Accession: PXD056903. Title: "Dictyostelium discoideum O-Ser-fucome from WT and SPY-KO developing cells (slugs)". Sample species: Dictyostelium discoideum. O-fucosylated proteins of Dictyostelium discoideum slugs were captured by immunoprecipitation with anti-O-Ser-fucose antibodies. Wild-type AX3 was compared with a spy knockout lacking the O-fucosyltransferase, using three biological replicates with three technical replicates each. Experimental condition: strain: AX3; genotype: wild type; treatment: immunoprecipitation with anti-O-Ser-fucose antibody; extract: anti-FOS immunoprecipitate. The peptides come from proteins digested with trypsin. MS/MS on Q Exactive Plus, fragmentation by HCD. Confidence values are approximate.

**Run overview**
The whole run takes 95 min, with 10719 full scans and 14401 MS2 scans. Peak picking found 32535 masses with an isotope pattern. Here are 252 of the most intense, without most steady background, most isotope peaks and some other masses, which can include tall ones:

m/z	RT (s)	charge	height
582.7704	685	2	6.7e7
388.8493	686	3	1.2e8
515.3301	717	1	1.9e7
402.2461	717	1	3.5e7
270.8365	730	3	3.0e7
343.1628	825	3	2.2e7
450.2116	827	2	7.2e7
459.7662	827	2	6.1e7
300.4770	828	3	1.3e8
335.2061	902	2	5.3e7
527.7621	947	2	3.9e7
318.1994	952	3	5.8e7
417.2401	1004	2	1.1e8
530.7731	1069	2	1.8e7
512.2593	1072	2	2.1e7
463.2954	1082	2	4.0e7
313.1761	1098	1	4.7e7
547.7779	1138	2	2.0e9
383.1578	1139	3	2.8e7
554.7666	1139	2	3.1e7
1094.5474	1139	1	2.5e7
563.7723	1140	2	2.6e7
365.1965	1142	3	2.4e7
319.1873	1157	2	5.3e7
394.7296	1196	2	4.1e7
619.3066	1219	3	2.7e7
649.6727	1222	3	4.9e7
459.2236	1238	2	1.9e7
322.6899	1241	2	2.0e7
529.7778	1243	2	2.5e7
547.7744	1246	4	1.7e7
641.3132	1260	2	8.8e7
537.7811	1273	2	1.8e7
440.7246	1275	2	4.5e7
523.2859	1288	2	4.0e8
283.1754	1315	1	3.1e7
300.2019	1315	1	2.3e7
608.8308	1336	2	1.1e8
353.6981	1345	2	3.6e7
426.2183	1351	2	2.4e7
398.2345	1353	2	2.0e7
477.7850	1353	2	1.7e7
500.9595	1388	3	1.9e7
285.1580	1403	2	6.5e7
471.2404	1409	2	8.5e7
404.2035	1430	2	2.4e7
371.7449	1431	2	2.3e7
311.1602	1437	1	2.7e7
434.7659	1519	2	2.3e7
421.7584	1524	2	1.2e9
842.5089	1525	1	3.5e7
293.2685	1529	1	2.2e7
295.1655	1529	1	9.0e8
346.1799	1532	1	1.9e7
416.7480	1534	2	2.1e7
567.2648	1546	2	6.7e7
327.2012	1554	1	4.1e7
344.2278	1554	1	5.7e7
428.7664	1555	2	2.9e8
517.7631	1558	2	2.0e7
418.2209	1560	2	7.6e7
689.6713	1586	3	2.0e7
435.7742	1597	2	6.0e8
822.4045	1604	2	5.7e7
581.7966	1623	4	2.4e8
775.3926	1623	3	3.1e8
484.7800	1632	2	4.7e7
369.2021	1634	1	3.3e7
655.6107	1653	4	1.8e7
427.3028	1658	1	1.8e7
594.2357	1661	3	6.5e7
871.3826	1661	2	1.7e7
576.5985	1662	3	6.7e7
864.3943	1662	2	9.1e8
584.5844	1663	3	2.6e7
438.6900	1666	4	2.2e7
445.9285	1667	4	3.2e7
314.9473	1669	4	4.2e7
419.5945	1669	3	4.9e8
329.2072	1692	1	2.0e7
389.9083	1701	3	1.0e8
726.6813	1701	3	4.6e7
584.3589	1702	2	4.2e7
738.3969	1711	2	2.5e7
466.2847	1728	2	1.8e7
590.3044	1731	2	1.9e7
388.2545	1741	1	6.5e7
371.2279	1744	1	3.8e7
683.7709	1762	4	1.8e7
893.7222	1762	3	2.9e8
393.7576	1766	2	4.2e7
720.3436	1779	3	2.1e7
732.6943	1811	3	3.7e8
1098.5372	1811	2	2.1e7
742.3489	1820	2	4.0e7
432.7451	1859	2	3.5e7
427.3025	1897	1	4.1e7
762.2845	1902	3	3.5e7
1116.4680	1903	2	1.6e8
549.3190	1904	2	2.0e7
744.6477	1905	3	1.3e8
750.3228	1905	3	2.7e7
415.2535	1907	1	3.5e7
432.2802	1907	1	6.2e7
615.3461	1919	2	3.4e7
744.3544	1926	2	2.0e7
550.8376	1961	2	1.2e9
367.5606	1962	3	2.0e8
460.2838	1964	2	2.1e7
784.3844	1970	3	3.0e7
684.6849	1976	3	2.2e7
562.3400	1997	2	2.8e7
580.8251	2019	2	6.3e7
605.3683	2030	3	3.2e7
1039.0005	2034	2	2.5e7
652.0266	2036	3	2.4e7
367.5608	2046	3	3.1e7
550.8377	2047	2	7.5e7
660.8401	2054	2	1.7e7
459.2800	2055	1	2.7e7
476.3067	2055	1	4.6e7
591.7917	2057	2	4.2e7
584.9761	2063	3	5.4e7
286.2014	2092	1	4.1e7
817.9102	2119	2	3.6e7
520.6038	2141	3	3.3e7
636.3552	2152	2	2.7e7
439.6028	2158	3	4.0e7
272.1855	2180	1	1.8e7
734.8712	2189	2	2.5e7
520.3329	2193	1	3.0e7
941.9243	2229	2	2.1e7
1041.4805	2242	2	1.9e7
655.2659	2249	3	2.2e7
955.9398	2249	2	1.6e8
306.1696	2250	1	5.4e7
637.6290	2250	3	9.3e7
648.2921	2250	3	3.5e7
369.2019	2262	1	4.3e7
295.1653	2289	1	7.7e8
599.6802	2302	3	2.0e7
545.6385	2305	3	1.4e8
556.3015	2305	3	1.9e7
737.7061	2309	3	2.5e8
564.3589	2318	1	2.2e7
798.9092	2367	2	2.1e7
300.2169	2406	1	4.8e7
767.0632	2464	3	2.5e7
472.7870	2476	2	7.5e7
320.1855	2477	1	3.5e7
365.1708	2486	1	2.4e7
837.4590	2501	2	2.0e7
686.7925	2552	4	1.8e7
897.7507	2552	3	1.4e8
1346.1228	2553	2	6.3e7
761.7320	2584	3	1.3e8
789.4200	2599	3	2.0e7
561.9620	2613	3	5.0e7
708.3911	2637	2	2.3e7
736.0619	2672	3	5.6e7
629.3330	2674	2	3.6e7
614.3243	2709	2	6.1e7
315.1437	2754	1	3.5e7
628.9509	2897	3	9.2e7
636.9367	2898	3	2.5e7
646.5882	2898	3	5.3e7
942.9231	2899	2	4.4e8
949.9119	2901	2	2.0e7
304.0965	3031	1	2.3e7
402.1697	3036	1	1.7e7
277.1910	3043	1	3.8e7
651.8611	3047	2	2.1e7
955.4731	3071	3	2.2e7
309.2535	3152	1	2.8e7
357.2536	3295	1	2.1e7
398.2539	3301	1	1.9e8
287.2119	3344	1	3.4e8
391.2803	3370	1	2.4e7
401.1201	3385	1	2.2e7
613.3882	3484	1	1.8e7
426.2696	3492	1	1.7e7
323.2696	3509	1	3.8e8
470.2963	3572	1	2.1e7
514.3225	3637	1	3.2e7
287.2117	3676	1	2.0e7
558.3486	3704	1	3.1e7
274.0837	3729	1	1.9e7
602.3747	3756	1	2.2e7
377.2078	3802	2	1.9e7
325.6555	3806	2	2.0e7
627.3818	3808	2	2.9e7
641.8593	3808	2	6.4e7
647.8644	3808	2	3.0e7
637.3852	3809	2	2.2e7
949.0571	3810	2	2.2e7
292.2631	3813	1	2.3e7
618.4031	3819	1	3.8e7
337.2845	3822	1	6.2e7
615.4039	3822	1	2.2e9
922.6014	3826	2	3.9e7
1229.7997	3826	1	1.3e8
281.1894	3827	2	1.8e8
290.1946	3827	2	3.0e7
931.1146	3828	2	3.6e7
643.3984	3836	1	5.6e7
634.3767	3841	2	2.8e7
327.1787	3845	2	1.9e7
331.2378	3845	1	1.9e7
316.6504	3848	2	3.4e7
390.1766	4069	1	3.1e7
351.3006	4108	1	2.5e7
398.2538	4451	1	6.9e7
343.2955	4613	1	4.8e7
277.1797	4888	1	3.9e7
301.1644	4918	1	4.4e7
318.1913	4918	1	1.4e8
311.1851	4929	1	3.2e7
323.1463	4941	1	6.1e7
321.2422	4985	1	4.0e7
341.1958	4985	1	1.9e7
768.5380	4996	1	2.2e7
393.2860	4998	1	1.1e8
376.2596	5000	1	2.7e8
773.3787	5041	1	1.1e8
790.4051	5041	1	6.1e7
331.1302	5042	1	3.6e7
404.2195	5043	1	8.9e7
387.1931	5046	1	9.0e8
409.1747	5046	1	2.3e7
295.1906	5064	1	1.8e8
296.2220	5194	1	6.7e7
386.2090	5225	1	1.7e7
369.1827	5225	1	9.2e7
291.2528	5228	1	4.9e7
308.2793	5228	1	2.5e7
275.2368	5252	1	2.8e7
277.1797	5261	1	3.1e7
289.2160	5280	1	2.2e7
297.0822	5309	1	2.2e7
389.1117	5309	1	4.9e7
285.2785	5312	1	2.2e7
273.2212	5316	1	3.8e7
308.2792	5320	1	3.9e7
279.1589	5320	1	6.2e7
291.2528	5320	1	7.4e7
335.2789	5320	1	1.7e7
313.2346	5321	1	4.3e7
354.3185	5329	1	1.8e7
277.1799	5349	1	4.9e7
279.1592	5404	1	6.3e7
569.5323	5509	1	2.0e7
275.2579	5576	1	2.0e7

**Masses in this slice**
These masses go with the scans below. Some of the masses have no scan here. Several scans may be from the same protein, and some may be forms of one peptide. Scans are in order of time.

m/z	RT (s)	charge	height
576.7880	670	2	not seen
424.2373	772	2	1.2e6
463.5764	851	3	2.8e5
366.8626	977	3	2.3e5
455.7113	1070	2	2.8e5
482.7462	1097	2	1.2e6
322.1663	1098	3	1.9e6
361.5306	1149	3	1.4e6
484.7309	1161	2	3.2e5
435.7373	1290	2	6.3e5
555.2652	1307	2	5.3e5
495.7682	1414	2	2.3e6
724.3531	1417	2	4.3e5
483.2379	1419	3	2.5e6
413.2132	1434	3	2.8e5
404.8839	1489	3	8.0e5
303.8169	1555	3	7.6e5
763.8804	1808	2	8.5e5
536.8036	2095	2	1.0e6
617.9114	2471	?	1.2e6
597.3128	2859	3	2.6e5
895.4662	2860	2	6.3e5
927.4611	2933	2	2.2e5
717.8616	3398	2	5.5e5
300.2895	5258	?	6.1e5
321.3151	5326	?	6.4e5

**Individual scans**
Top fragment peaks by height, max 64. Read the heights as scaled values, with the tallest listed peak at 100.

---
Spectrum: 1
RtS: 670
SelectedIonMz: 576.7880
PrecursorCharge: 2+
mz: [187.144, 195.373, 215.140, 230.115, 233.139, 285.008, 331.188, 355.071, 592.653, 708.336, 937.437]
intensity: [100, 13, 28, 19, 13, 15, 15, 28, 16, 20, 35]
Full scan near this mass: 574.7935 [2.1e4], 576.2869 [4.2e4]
Ions assigned: 708.34 is y_7+, 937.44 is y_9+, 215.14 is b_2+, 187.14 is a_2+, 230.12 is int. TQ
Proposed sequence: TITQNSGTSSR picked at isotope +1
P(correct): 0.60
Alternative assignments: another sequence or form [0.40]

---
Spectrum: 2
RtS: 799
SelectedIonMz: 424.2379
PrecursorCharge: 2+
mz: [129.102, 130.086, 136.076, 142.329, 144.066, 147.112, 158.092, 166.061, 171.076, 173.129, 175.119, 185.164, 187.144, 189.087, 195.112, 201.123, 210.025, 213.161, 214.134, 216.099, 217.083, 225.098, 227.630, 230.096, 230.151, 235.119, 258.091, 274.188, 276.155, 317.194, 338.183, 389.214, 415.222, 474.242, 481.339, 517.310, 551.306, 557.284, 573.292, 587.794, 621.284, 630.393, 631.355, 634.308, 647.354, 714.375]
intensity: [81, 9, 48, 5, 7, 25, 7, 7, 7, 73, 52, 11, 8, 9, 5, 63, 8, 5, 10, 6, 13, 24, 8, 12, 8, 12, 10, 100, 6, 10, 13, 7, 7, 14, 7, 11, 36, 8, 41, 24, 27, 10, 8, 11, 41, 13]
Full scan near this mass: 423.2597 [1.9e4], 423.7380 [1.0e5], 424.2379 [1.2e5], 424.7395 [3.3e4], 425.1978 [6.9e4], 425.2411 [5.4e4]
Ions assigned: 175.12 is y_1+, 274.19 is y_2+, 389.21 is y_3+, 517.31 is y_4+, 630.39 is y_5+, 217.08 is b_2+, 573.29 is b_5+, 158.09 is y_1-NH3+, 189.09 is a_2+, 415.22 is p-NH3++
Proposed sequence: DTIKDVR picked at isotope +1
P(correct): 0.99

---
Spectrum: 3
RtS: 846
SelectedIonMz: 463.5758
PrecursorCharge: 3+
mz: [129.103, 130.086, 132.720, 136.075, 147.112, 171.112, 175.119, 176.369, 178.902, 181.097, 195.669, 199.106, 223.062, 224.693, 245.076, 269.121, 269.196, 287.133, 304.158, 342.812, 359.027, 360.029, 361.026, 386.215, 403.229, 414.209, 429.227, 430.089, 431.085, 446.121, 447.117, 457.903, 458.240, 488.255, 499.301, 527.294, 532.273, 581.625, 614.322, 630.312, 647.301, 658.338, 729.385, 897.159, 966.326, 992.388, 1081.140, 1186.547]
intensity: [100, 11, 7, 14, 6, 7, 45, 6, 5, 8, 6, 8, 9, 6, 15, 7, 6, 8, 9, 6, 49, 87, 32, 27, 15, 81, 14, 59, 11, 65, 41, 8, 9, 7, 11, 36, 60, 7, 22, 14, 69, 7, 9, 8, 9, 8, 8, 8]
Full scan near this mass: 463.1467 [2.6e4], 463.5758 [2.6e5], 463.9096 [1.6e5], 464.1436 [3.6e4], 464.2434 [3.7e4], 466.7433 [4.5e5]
Ions assigned: 175.12 is y_1+, 304.16 is y_2+, 403.23 is y_3+, 532.27 is y_4+, 647.30 is y_5+, 488.26 is y_8++, 414.21 is b_4+, 527.29 is b_5+, 614.32 is b_6+, 429.23 is b_8++, 287.13 is y_2-NH3+, 386.22 is a_4+, 499.30 is a_5+, 457.90 is p-NH3+++, 458.24 is p-NH3+++ isotope
Proposed sequence: RAGELSKDEVER
P(correct): 0.99

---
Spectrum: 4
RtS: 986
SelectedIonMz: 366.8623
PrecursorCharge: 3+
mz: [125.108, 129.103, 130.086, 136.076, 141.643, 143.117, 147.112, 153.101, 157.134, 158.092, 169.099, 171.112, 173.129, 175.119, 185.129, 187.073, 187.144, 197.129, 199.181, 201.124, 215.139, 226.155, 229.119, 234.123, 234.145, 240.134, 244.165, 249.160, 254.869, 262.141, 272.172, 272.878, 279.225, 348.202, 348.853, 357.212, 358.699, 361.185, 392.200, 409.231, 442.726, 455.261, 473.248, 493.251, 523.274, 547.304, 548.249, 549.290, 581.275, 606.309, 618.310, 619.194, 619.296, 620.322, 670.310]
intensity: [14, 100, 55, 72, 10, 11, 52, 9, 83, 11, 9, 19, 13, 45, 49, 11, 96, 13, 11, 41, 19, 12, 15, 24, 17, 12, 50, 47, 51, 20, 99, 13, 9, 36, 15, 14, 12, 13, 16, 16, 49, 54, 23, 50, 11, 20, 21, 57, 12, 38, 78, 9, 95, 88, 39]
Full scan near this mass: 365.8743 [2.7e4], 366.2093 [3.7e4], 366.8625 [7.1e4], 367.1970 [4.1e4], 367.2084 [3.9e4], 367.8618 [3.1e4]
Ions assigned: 175.12 is y_1+, 272.17 is y_2+, 409.23 is y_3+, 523.27 is y_4+, 262.14 is y_4++, 670.31 is y_5+, 392.20 is y_6++, 442.73 is y_7++, 493.25 is y_8++, 215.14 is b_2+, 158.09 is y_1-NH3+, 606.31 is y_5-CH4SO+, 197.13 is b_2-H2O+, 187.14 is a_2+, 361.19 is p-NH3+++
Proposed sequence: LTTIM(ox)NHPR
P(correct): 0.99

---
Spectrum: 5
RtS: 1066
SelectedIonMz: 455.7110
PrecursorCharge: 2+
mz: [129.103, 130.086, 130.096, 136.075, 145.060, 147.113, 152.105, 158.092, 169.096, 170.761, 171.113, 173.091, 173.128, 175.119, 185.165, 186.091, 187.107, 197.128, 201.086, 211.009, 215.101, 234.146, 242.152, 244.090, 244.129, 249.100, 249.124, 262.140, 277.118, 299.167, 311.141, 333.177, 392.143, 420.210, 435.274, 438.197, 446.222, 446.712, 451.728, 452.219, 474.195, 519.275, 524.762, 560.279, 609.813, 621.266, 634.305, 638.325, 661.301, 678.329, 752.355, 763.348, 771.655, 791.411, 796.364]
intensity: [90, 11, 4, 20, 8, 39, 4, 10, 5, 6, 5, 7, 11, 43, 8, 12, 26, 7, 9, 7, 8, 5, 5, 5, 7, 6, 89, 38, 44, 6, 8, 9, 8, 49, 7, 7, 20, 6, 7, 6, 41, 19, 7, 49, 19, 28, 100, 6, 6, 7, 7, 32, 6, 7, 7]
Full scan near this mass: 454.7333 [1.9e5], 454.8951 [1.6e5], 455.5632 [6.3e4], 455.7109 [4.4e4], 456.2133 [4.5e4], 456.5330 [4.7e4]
Ions assigned: 147.11 is y_1+, 262.14 is y_2+, 333.18 is y_3+, 420.21 is y_4+, 519.28 is y_5+, 634.31 is y_6+, 763.35 is y_7+, 277.12 is b_2+, 392.14 is b_3+, 129.10 is y_1-H2O+, 130.09 is y_1-NH3+, 244.13 is y_2-H2O+, 249.12 is a_2+, 169.10 is int. VS-H2O, 187.11 is int. VS, 215.10 is int. DV
Proposed sequence: FEDVSADK
P(correct): 0.99

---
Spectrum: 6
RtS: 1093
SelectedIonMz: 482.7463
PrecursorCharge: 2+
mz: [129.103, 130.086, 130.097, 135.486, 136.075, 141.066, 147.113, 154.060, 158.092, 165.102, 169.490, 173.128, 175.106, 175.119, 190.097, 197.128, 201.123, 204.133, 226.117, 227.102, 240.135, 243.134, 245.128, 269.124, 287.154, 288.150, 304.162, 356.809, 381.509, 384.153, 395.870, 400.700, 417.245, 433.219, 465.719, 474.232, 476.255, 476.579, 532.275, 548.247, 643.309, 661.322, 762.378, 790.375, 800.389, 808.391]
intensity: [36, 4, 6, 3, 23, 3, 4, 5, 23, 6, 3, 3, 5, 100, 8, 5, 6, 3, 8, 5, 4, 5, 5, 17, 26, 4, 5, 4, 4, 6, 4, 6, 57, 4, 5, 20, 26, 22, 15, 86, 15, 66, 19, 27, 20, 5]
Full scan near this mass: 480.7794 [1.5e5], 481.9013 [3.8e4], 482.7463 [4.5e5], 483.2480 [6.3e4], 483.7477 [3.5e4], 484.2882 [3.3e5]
Ions assigned: 175.12 is y_1+, 304.16 is y_2+, 417.25 is y_3+, 532.28 is y_4+, 433.22 is b_3+, 548.25 is b_4+, 790.38 is b_6+, 158.09 is y_1-NH3+, 800.39 is y_6-NH3+, 400.70 is y_6-NH3++, 287.15 is b_2-NH3+, 762.38 is a_6+, 474.23 is p-NH3++, 243.13 is int. LE
Proposed sequence: FREDLER
P(correct): 0.98

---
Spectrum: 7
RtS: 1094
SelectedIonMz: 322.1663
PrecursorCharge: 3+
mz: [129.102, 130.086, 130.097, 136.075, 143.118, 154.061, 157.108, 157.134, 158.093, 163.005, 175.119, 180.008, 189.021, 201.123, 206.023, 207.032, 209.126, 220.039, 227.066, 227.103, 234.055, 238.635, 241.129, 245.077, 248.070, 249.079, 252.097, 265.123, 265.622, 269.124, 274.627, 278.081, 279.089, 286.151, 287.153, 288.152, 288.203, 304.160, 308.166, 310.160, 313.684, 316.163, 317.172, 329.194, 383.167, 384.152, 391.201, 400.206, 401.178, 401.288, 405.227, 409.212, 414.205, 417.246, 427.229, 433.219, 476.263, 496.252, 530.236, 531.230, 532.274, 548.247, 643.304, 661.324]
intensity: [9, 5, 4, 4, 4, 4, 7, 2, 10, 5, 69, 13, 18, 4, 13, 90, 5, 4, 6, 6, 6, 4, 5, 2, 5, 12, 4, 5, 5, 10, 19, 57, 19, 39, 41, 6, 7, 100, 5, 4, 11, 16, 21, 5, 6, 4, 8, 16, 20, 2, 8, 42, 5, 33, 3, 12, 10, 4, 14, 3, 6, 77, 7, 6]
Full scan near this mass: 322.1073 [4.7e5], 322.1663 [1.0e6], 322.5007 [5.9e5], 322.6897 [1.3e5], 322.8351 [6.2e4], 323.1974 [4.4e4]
The same neutral mass as scan 6, in a different charge state and at about the same time. Recurring here: scan 6's b_3+, b_4+, y_1+, y_2+, y_3+ and y_4+.
Ions assigned: 175.12 is y_1+, 304.16 is y_2+, 417.25 is y_3+, 209.13 is y_3++, 532.27 is y_4+, 409.21 is y_6++, 433.22 is b_3+, 548.25 is b_4+, 274.63 is b_4++, 661.32 is b_5+, 157.11 is y_1-H2O+, 158.09 is y_1-NH3+, 286.15 is y_2-H2O+, 643.30 is y_5-H2O+, 400.21 is y_6-H2O++, 287.15 is b_2-NH3+, 530.24 is b_4-H2O+, 265.62 is b_4-H2O++, 405.23 is a_3+, 316.16 is p-H2O+++, 227.07 is int. ED-H2O, 245.08 is int. ED, 383.17 is int. RED-H2O, 401.18 is int. RED
Proposed sequence: FREDLER
P(correct): 0.99

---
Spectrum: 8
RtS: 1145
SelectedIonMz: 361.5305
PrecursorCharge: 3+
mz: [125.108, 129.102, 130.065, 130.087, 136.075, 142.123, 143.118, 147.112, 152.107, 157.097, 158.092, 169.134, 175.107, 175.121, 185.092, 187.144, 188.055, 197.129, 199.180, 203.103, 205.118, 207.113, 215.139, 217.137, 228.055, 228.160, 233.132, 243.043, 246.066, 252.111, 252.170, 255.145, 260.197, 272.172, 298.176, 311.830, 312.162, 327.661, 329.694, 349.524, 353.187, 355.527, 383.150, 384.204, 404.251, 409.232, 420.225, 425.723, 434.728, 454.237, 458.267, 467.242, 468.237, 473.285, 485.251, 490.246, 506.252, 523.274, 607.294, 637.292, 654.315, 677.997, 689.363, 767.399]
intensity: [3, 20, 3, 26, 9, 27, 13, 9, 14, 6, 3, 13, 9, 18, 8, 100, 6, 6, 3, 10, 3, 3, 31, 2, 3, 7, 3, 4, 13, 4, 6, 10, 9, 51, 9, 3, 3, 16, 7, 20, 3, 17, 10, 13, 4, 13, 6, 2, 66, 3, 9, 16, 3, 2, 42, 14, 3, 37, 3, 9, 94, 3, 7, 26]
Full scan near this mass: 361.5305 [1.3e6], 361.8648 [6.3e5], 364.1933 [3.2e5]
Compared with scan 4, the neutral mass is about 16.00 Da lighter. Shared peaks include scan 4's b_2+, y_1+, y_2+, y_3+ and y_4+. Shifted by that mass, divided by the ion's charge: scan 4's y_5+ to 654.32, y_6++ to 384.20, y_7++ to 434.73, y_8++ to 485.25.
Ions assigned: 175.12 is y_1+, 272.17 is y_2+, 409.23 is y_3+, 205.12 is y_3++, 523.27 is y_4+, 654.32 is y_5+, 327.66 is y_5++, 767.40 is y_6+, 384.20 is y_6++, 434.73 is y_7++, 485.25 is y_8++, 215.14 is b_2+, 158.09 is y_1-NH3+, 255.15 is y_2-NH3+, 506.25 is y_4-NH3+, 637.29 is y_5-NH3+, 425.72 is y_7-H2O++, 197.13 is b_2-H2O+, 298.18 is b_3-H2O+, 187.14 is a_2+, 355.53 is p-H2O+++, 175.11 is int. TT-CO, 185.09 is int. TT-H2O, 203.10 is int. TT, 252.11 is int. NH, 383.15 is int. MNH
Proposed sequence: LTTIMNHPR
P(correct): 0.99

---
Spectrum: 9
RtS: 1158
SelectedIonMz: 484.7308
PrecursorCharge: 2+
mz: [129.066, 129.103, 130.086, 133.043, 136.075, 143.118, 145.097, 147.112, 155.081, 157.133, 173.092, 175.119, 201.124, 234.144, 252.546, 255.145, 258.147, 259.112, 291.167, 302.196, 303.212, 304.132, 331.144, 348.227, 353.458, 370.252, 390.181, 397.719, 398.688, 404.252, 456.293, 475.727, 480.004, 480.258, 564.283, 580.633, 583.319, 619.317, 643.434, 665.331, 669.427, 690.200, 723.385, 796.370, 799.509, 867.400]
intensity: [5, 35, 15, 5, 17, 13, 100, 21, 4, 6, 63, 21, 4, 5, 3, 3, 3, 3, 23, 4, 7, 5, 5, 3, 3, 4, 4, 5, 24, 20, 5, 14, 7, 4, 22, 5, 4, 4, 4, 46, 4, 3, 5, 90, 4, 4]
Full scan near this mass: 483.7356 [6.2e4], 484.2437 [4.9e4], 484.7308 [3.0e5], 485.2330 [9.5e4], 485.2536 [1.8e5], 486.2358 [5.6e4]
Ions assigned: 147.11 is y_1+, 234.14 is y_2+, 291.17 is y_3+, 404.25 is y_4+, 564.28 is y_5+, 665.33 is y_6+, 796.37 is y_7+, 398.69 is y_7++, 867.40 is y_8+, 173.09 is b_2+, 304.13 is b_3+, 129.10 is y_1-H2O+, 130.09 is y_1-NH3+, 390.18 is y_7-NH3++, 155.08 is b_2-H2O+, 145.10 is a_2+, 475.73 is p-H2O++, 258.15 is int. LGS, 331.14 is int. C(cam)LG, 133.04 is C(cam) immonium
Proposed sequence: TAMTC(cam)LGSK
P(correct): 0.99

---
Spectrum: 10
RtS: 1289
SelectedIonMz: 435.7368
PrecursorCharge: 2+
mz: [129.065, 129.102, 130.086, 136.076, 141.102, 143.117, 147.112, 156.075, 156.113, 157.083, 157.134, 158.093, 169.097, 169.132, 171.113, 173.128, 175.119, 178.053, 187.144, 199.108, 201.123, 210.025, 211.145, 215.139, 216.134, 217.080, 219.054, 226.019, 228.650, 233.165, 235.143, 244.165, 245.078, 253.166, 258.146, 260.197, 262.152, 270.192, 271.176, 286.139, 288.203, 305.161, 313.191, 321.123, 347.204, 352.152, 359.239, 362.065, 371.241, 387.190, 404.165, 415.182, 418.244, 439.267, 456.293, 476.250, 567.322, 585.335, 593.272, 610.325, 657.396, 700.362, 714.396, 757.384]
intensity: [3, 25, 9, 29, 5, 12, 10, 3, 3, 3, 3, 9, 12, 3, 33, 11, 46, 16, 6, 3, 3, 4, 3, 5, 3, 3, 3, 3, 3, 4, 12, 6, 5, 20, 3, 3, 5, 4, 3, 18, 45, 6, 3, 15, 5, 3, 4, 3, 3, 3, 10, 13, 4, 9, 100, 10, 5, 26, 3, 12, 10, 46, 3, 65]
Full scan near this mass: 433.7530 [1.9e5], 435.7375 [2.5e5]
Ions assigned: 175.12 is y_1+, 288.20 is y_2+, 359.24 is y_3+, 456.29 is y_4+, 228.65 is y_4++, 585.34 is y_5+, 700.36 is y_6+, 757.38 is y_7+, 171.11 is b_2+, 286.14 is b_3+, 415.18 is b_4+, 158.09 is y_1-NH3+, 270.19 is y_2-H2O+, 271.18 is y_2-NH3+, 439.27 is y_4-NH3+, 567.32 is y_5-H2O+, 143.12 is a_2+, 258.15 is a_3+, 387.19 is a_4+, 141.10 is int. PA-CO, 169.10 is int. PA, 217.08 is int. DE-CO, 245.08 is int. DE
Proposed sequence: LGDEPAIR
P(correct): 0.99

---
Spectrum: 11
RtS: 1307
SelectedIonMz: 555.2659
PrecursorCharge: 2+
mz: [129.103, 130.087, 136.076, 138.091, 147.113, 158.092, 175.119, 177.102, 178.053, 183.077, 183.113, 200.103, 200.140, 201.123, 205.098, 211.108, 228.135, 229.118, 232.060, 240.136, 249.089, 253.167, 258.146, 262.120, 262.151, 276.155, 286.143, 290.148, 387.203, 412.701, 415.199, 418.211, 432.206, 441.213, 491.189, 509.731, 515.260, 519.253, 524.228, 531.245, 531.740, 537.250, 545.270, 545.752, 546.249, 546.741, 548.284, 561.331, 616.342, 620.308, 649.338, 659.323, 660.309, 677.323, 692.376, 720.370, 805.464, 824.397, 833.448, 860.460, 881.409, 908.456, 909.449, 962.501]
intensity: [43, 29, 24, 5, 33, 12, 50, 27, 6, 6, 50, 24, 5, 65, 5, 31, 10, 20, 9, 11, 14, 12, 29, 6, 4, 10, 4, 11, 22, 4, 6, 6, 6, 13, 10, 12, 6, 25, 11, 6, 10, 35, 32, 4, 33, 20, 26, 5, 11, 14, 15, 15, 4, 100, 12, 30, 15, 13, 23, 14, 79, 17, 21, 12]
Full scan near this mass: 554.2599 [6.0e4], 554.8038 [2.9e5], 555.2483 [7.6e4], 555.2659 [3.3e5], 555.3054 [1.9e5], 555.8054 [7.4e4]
Ions assigned: 175.12 is y_1+, 290.15 is y_2+, 418.21 is y_3+, 519.25 is y_4+, 620.31 is y_5+, 677.32 is y_6+, 824.40 is y_7+, 412.70 is y_7++, 881.41 is y_8+, 441.21 is y_8++, 229.12 is b_2+, 286.14 is b_3+, 158.09 is y_1-NH3+, 659.32 is y_6-H2O+, 660.31 is y_6-NH3+, 432.21 is y_8-H2O++, 211.11 is b_2-H2O+, 415.20 is b_4-H2O+, 201.12 is a_2+, 258.15 is a_3+, 546.25 is p-H2O++, 546.74 is p-NH3++, 177.10 is int. GF-CO, 205.10 is int. GF, 262.12 is int. GFG
Proposed sequence: EVGFGTTQDR
P(correct): 0.99
Another precursor seems to contribute: IRYDTALEK [z=2] - 147.11 is y_1+, 276.16 is y_2+, 548.28 is b_4+, 561.33 is y_5+, 649.34 is b_5+, 720.37 is b_6+, 962.50 is b_8+

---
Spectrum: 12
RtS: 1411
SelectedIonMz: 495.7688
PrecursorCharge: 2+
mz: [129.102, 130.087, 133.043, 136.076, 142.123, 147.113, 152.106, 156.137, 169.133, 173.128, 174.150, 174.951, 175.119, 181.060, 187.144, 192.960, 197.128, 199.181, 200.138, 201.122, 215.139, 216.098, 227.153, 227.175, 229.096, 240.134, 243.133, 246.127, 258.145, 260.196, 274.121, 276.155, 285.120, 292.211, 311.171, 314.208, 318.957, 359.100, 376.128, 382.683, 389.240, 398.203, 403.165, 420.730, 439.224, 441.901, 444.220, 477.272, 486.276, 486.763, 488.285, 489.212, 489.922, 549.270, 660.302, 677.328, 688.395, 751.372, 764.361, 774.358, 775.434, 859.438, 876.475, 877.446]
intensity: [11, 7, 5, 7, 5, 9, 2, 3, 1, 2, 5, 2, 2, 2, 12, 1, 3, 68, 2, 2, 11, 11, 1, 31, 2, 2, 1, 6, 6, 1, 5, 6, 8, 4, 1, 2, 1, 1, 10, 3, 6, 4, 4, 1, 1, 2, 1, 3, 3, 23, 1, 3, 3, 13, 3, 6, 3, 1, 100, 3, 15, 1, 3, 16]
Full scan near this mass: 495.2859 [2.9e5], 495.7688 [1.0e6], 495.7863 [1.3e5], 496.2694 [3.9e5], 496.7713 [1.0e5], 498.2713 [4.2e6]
Ions assigned: 147.11 is y_1+, 276.16 is y_2+, 389.24 is y_3+, 549.27 is y_4+, 677.33 is y_5+, 764.36 is y_6+, 382.68 is y_6++, 877.45 is y_7+, 439.22 is y_7++, 227.18 is b_2+, 314.21 is b_3+, 129.10 is y_1-H2O+, 130.09 is y_1-NH3+, 258.15 is y_2-H2O+, 660.30 is y_5-NH3+, 859.44 is y_7-H2O+, 199.18 is a_2+, 486.76 is p-H2O++, 173.13 is int. LS-CO, 201.12 is int. LS, 215.14 is int. LE-CO, 216.10 is int. SQ, 243.13 is int. LE, 246.13 is int. C(cam)L-CO, 274.12 is int. C(cam)L, 376.13 is int. SQC(cam), 403.17 is int. C(cam)LE, 489.21 is int. LSQC(cam), 133.04 is C(cam) immonium
Proposed sequence: LLSQC(cam)LEK
P(correct): 0.99

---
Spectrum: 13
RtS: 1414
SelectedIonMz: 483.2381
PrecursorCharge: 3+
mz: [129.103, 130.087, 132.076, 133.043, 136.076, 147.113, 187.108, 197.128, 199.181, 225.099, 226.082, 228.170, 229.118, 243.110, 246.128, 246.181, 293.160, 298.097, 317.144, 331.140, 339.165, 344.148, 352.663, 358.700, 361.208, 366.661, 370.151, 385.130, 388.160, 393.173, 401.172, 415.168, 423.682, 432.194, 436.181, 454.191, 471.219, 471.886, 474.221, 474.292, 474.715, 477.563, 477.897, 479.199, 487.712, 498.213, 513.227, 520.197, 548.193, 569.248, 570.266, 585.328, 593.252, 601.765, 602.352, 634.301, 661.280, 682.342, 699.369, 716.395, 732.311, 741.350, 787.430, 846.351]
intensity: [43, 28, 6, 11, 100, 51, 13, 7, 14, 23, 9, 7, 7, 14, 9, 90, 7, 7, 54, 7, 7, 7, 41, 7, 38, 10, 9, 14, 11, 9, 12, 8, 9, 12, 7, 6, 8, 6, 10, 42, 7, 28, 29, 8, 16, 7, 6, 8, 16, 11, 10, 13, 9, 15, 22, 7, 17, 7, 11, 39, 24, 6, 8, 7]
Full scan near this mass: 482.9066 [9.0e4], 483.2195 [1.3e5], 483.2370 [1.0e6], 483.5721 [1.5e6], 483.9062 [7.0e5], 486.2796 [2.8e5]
Ions assigned: 147.11 is y_1+, 246.18 is y_2+, 361.21 is y_3+, 474.29 is y_4+, 602.35 is y_5+, 716.40 is y_6+, 358.70 is y_6++, 787.43 is y_7+, 388.16 is b_3+, 548.19 is b_4+, 661.28 is b_5+, 331.14 is b_5++, 732.31 is b_6+, 366.66 is b_6++, 846.35 is b_7+, 423.68 is b_7++, 487.71 is b_8++, 601.77 is b_10++, 129.10 is y_1-H2O+, 130.09 is y_1-NH3+, 228.17 is y_2-H2O+, 585.33 is y_5-NH3+, 699.37 is y_6-NH3+, 370.15 is b_3-H2O+, 415.17 is b_7-NH3++, 479.20 is b_8-NH3++, 593.25 is b_10-NH3++, 520.20 is a_4+, 477.56 is p-NH3+++, 225.10 is int. SH, 229.12 is int. ID, 243.11 is int. NQ, 298.10 is int. HC(cam), 385.13 is int. SHC(cam), 471.22 is int. NQID, 498.21 is int. SHC(cam)L, 133.04 is C(cam) immonium, 136.08 is Y immonium, 477.90 is p-NH3+++ isotope
Proposed sequence: YSHC(cam)LANQIDVK
P(correct): 0.99

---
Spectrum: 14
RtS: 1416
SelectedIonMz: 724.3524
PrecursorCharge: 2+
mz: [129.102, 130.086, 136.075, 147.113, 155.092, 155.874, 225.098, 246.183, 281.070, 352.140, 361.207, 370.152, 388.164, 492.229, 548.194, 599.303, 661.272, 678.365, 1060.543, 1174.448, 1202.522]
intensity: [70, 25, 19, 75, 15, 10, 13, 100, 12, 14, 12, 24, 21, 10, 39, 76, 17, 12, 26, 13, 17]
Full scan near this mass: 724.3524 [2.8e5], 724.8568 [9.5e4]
The same neutral mass as scan 13, in a different charge state and at about the same time. The peaks in common include scan 13's b_3+, b_4+, b_5+, y_1+, y_2+ and y_3+.
Ions assigned: 147.11 is y_1+, 246.18 is y_2+, 361.21 is y_3+, 1060.54 is y_9+, 599.30 is y_10++, 388.16 is b_3+, 548.19 is b_4+, 661.27 is b_5+, 1202.52 is b_10+, 129.10 is y_1-H2O+, 130.09 is y_1-NH3+, 370.15 is b_3-H2O+, 225.10 is int. SH, 136.08 is Y immonium
Proposed sequence: YSHC(cam)LANQIDVK
P(correct): 0.99

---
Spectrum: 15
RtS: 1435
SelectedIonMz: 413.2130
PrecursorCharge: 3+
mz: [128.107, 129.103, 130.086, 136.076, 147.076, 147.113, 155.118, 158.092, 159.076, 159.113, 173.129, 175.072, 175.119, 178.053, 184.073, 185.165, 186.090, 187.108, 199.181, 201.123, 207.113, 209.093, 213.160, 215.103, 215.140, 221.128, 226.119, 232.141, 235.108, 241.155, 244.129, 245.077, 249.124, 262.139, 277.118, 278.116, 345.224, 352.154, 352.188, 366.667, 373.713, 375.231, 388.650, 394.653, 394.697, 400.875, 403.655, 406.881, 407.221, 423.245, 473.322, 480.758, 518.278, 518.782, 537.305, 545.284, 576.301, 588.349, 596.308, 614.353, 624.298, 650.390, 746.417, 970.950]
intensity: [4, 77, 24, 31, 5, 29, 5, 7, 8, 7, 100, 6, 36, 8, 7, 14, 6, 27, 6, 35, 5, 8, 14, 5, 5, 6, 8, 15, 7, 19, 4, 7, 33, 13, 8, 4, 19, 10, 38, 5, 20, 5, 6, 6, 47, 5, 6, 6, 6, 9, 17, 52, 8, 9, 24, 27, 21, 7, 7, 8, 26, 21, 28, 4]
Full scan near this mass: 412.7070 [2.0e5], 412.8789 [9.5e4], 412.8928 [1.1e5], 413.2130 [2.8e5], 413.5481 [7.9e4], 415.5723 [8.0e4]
Ions assigned: 175.12 is y_1+, 232.14 is y_2+, 345.22 is y_3+, 473.32 is y_4+, 588.35 is y_5+, 746.42 is y_7+, 373.71 is y_7++, 423.25 is y_8++, 480.76 is y_9++, 545.28 is y_10++, 277.12 is b_2+, 158.09 is y_1-NH3+, 249.12 is a_2+, 406.88 is p-H2O+++
Proposed sequence: FEDVSADKLGR picked at isotope +1
P(correct): 0.99

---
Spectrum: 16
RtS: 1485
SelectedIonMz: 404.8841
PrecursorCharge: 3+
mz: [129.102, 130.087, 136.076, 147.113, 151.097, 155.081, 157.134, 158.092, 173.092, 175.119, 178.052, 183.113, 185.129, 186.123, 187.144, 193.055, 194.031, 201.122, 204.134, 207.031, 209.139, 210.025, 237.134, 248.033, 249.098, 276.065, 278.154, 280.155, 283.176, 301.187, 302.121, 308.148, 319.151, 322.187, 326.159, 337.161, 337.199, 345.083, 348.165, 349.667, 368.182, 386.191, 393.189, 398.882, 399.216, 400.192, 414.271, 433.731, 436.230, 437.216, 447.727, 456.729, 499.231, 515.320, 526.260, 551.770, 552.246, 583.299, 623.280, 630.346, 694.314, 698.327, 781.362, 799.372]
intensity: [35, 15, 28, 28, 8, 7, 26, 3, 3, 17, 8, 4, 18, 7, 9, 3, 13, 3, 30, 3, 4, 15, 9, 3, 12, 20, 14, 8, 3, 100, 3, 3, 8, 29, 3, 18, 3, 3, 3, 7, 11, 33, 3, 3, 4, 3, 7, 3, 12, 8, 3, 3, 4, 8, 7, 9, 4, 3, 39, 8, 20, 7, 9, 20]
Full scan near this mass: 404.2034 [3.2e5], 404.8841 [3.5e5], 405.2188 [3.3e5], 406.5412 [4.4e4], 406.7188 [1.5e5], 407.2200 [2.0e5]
Ions assigned: 147.11 is y_1+, 204.13 is y_2+, 301.19 is y_3+, 151.10 is y_3++, 414.27 is y_4+, 515.32 is y_5+, 630.35 is y_6+, 337.16 is b_3+, 436.23 is b_4+, 583.30 is b_5+, 698.33 is b_6+, 349.67 is b_6++, 799.37 is b_7+, 400.19 is b_7++, 456.73 is b_8++, 129.10 is y_1-H2O+, 130.09 is y_1-NH3+, 186.12 is y_2-H2O+, 283.18 is y_3-H2O+, 319.15 is b_3-H2O+, 781.36 is b_7-H2O+, 447.73 is b_8-H2O++, 398.88 is p-H2O+++, 499.23 is int. HVFD, 399.22 is p-H2O+++ isotope
Proposed sequence: AQHVFDTLPGK
P(correct): 0.99

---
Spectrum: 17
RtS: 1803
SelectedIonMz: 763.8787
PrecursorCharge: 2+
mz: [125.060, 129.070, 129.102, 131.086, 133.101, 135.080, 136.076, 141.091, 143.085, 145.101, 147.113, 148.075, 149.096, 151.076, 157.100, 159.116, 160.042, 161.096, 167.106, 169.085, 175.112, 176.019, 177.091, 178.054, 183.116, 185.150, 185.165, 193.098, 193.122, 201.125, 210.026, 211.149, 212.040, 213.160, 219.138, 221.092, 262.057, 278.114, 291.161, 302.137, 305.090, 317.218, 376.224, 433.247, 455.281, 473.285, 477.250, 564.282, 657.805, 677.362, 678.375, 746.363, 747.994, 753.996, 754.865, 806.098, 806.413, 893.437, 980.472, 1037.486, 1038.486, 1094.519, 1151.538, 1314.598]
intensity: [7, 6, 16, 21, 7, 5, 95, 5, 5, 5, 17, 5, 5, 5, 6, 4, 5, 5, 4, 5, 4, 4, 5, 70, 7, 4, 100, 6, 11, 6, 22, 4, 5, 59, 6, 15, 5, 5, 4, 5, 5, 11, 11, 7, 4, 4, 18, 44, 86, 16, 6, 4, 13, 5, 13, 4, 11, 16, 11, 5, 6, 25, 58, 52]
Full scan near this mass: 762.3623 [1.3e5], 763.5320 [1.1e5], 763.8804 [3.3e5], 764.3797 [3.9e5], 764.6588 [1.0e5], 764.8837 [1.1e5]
Ions assigned: 147.11 is y_1+, 317.22 is y_3+, 477.25 is y_4+, 564.28 is y_5+, 677.36 is y_6+, 806.41 is y_7+, 893.44 is y_8+, 980.47 is y_9+, 1037.49 is y_10+, 1094.52 is y_11+, 1151.54 is y_12+, 1314.60 is y_13+, 657.81 is y_13++, 213.16 is b_2+, 376.22 is b_3+, 433.25 is b_4+, 129.10 is y_1-H2O+, 185.17 is a_2+, 193.10 is int. YG-CO, 201.13 is int. IS, 221.09 is int. YG, 278.11 is int. YGG, 305.09 is int. SC(cam)G, 136.08 is Y immonium
Proposed sequence: VIYGGGSSEISC(cam)GLK
P(correct): 0.99

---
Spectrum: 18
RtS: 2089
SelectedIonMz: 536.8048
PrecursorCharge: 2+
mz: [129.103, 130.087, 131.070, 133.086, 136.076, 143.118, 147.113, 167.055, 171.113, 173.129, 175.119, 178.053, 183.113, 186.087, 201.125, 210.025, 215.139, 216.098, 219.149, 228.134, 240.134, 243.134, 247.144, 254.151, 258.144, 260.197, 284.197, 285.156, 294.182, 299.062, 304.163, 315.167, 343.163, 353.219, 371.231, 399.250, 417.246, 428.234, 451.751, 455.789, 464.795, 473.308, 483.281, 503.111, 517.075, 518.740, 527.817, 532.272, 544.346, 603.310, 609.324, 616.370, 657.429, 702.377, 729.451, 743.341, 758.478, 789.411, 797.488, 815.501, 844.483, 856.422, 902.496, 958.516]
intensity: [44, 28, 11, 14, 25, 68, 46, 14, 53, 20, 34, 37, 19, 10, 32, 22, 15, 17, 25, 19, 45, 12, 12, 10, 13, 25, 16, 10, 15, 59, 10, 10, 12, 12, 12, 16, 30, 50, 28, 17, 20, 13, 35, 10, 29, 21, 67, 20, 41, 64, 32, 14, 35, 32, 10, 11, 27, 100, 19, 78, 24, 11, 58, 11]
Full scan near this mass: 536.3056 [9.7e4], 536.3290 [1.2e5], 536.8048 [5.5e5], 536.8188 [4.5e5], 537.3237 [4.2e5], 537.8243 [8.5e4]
Ions assigned: 175.12 is y_1+, 304.16 is y_2+, 417.25 is y_3+, 532.27 is y_4+, 603.31 is y_5+, 702.38 is y_6+, 789.41 is y_7+, 902.50 is y_8+, 451.75 is y_8++, 171.11 is b_2+, 284.20 is b_3+, 371.23 is b_4+, 353.22 is b_4-H2O+, 143.12 is a_2+, 240.13 is int. SVA-H2O, 258.14 is int. SVA
Proposed sequence: AVISVADLER
P(correct): 0.99

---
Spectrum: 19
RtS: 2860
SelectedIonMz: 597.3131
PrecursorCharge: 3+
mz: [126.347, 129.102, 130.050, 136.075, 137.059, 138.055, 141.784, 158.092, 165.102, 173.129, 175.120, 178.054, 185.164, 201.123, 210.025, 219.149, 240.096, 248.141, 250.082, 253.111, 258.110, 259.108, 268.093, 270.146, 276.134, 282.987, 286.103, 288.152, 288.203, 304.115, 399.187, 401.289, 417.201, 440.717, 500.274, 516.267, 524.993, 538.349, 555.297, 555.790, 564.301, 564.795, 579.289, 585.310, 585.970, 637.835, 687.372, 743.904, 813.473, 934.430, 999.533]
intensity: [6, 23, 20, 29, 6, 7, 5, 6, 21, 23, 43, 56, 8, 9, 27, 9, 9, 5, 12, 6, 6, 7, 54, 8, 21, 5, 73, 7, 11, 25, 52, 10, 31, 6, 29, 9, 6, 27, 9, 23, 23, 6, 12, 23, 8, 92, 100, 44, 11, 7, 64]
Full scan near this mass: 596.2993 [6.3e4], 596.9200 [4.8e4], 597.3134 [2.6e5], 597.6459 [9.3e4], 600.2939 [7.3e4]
Ions assigned: 175.12 is y_1+, 288.20 is y_2+, 401.29 is y_3+, 538.35 is y_4+, 813.47 is y_6+, 999.53 is y_8+, 500.27 is y_8++, 564.30 is y_9++, 637.84 is y_10++, 687.37 is y_11++, 743.90 is y_12++, 130.05 is b_1+, 304.12 is b_3+, 417.20 is b_4+, 516.27 is b_5+, 158.09 is y_1-NH3+, 555.30 is y_9-H2O++, 555.79 is y_9-NH3++, 286.10 is b_3-H2O+, 399.19 is b_4-H2O+, 173.13 is int. SL-CO, 201.12 is int. SL, 248.14 is int. FQ-CO, 276.13 is int. FQ
Proposed sequence: (ac)-SSSLVFQGEFQHIIR
P(correct): 0.99

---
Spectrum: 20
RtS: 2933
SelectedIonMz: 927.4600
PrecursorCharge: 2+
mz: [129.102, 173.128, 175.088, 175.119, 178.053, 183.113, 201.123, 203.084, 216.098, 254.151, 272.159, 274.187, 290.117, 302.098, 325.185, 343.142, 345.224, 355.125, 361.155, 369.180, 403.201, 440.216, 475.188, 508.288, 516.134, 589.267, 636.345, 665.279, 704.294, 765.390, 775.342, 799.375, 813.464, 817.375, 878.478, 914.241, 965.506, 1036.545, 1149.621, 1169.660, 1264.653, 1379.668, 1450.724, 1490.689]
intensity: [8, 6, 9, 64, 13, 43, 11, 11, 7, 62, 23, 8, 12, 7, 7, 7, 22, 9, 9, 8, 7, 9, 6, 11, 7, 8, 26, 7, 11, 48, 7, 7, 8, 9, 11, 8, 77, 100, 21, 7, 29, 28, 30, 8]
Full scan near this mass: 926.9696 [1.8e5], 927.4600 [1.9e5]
Ions assigned: 175.12 is y_1+, 274.19 is y_2+, 345.22 is y_3+, 508.29 is y_4+, 636.35 is y_5+, 765.39 is y_6+, 878.48 is y_7+, 965.51 is y_8+, 1036.55 is y_9+, 1149.62 is y_10+, 1264.65 is y_11+, 1379.67 is y_12+, 1450.72 is y_13+, 201.12 is b_2+, 272.16 is b_3+, 403.20 is b_4+, 589.27 is b_6+, 704.29 is b_7+, 817.38 is b_8+, 183.11 is b_2-H2O+, 254.15 is b_3-H2O+, 799.38 is b_8-H2O+, 1490.69 is b_14-H2O+, 173.13 is a_2+, 175.09 is int. AM-CO, 203.08 is int. AM, 290.12 is int. SAM, 302.10 is int. ADD, 361.16 is int. SAMA
Proposed sequence: ISAMADDIASIEQYAVR picked at isotope +1
P(correct): 0.99

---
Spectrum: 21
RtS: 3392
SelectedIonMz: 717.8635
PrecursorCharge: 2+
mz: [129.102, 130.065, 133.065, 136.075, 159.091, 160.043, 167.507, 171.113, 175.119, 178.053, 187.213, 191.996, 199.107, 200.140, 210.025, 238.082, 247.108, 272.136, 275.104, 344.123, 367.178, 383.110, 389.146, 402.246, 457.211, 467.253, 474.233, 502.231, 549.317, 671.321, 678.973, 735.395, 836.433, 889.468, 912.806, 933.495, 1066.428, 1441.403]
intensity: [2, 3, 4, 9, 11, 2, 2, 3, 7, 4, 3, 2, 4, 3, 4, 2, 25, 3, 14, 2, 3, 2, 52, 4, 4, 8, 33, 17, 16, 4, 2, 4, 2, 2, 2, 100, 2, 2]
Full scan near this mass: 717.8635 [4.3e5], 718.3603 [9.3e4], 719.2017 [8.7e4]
Ions assigned: 175.12 is y_1+, 402.25 is y_3+, 549.32 is y_4+, 735.40 is y_5+, 933.50 is y_7+, 467.25 is y_7++, 275.10 is b_2+, 389.15 is b_3+, 502.23 is b_4+, 272.14 is y_2-NH3+, 247.11 is a_2+, 474.23 is a_4+, 171.11 is int. PT-CO, 199.11 is int. PT, 136.08 is Y immonium, 159.09 is W immonium
Proposed sequence: (pyro)-QYNIPTWFLNR
P(correct): 0.99

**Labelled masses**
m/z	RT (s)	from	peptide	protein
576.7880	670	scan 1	TITQNSGTSSR picked at isotope +1 (uncertain)	Coactosin (Q75JY8), if the peptide is right
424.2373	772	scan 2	DTIKDVR picked at isotope +1	Coactosin (Q75JY8)
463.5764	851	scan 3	RAGELSKDEVER	rps18
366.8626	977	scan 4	LTTIM(ox)NHPR	rps18
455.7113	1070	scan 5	FEDVSADK	cct5
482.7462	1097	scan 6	FREDLER	rps18
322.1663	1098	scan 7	FREDLER	rps18
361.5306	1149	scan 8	LTTIMNHPR	rps18
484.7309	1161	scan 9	TAMTC(cam)LGSK	cct5
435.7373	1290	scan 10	LGDEPAIR	Coactosin (Q75JY8)
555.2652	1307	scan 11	EVGFGTTQDR	cct5
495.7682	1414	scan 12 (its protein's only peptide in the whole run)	LLSQC(cam)LEK	nola2 (rests on one peptide)
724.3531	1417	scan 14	YSHC(cam)LANQIDVK	rps18
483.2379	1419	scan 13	YSHC(cam)LANQIDVK	rps18
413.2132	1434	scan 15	FEDVSADKLGR picked at isotope +1	cct5
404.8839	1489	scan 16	AQHVFDTLPGK	cct5
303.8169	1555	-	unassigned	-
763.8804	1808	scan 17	VIYGGGSSEISC(cam)GLK	cct5
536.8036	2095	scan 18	AVISVADLER	cct5
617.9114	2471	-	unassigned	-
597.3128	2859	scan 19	(ac)-SSSLVFQGEFQHIIR	rps18
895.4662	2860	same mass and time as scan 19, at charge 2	(ac)-SSSLVFQGEFQHIIR	rps18
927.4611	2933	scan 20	ISAMADDIASIEQYAVR picked at isotope +1	cct5
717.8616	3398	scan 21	(pyro)-QYNIPTWFLNR	rps18
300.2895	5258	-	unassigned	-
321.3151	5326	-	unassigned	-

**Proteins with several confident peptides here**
- Scans 2 and 10: 2 peptides of Coactosin (DDB_G0277615, Q75JY8). These scans cover residues 186-193 and 391-397 of its 522 residues. Scan 1 may belong here too.
- Scans 3, 4, 6, 7, 8, 13, 14, 19 and 21: 6 peptides of Small ribosomal subunit protein uS13 (rps18, Q869U7). These scans cover residues 2-16, 57-88 and 97-115 of its 154 residues.
- Scans 5, 9, 11, 15, 16, 17, 18 and 20: 8 peptides of T-complex protein 1 subunit epsilon (cct5, Q54TD3). These scans cover residues 164-172, 188-197, 341-351, 357-366, 414-445 and 499-509 of its 538 residues.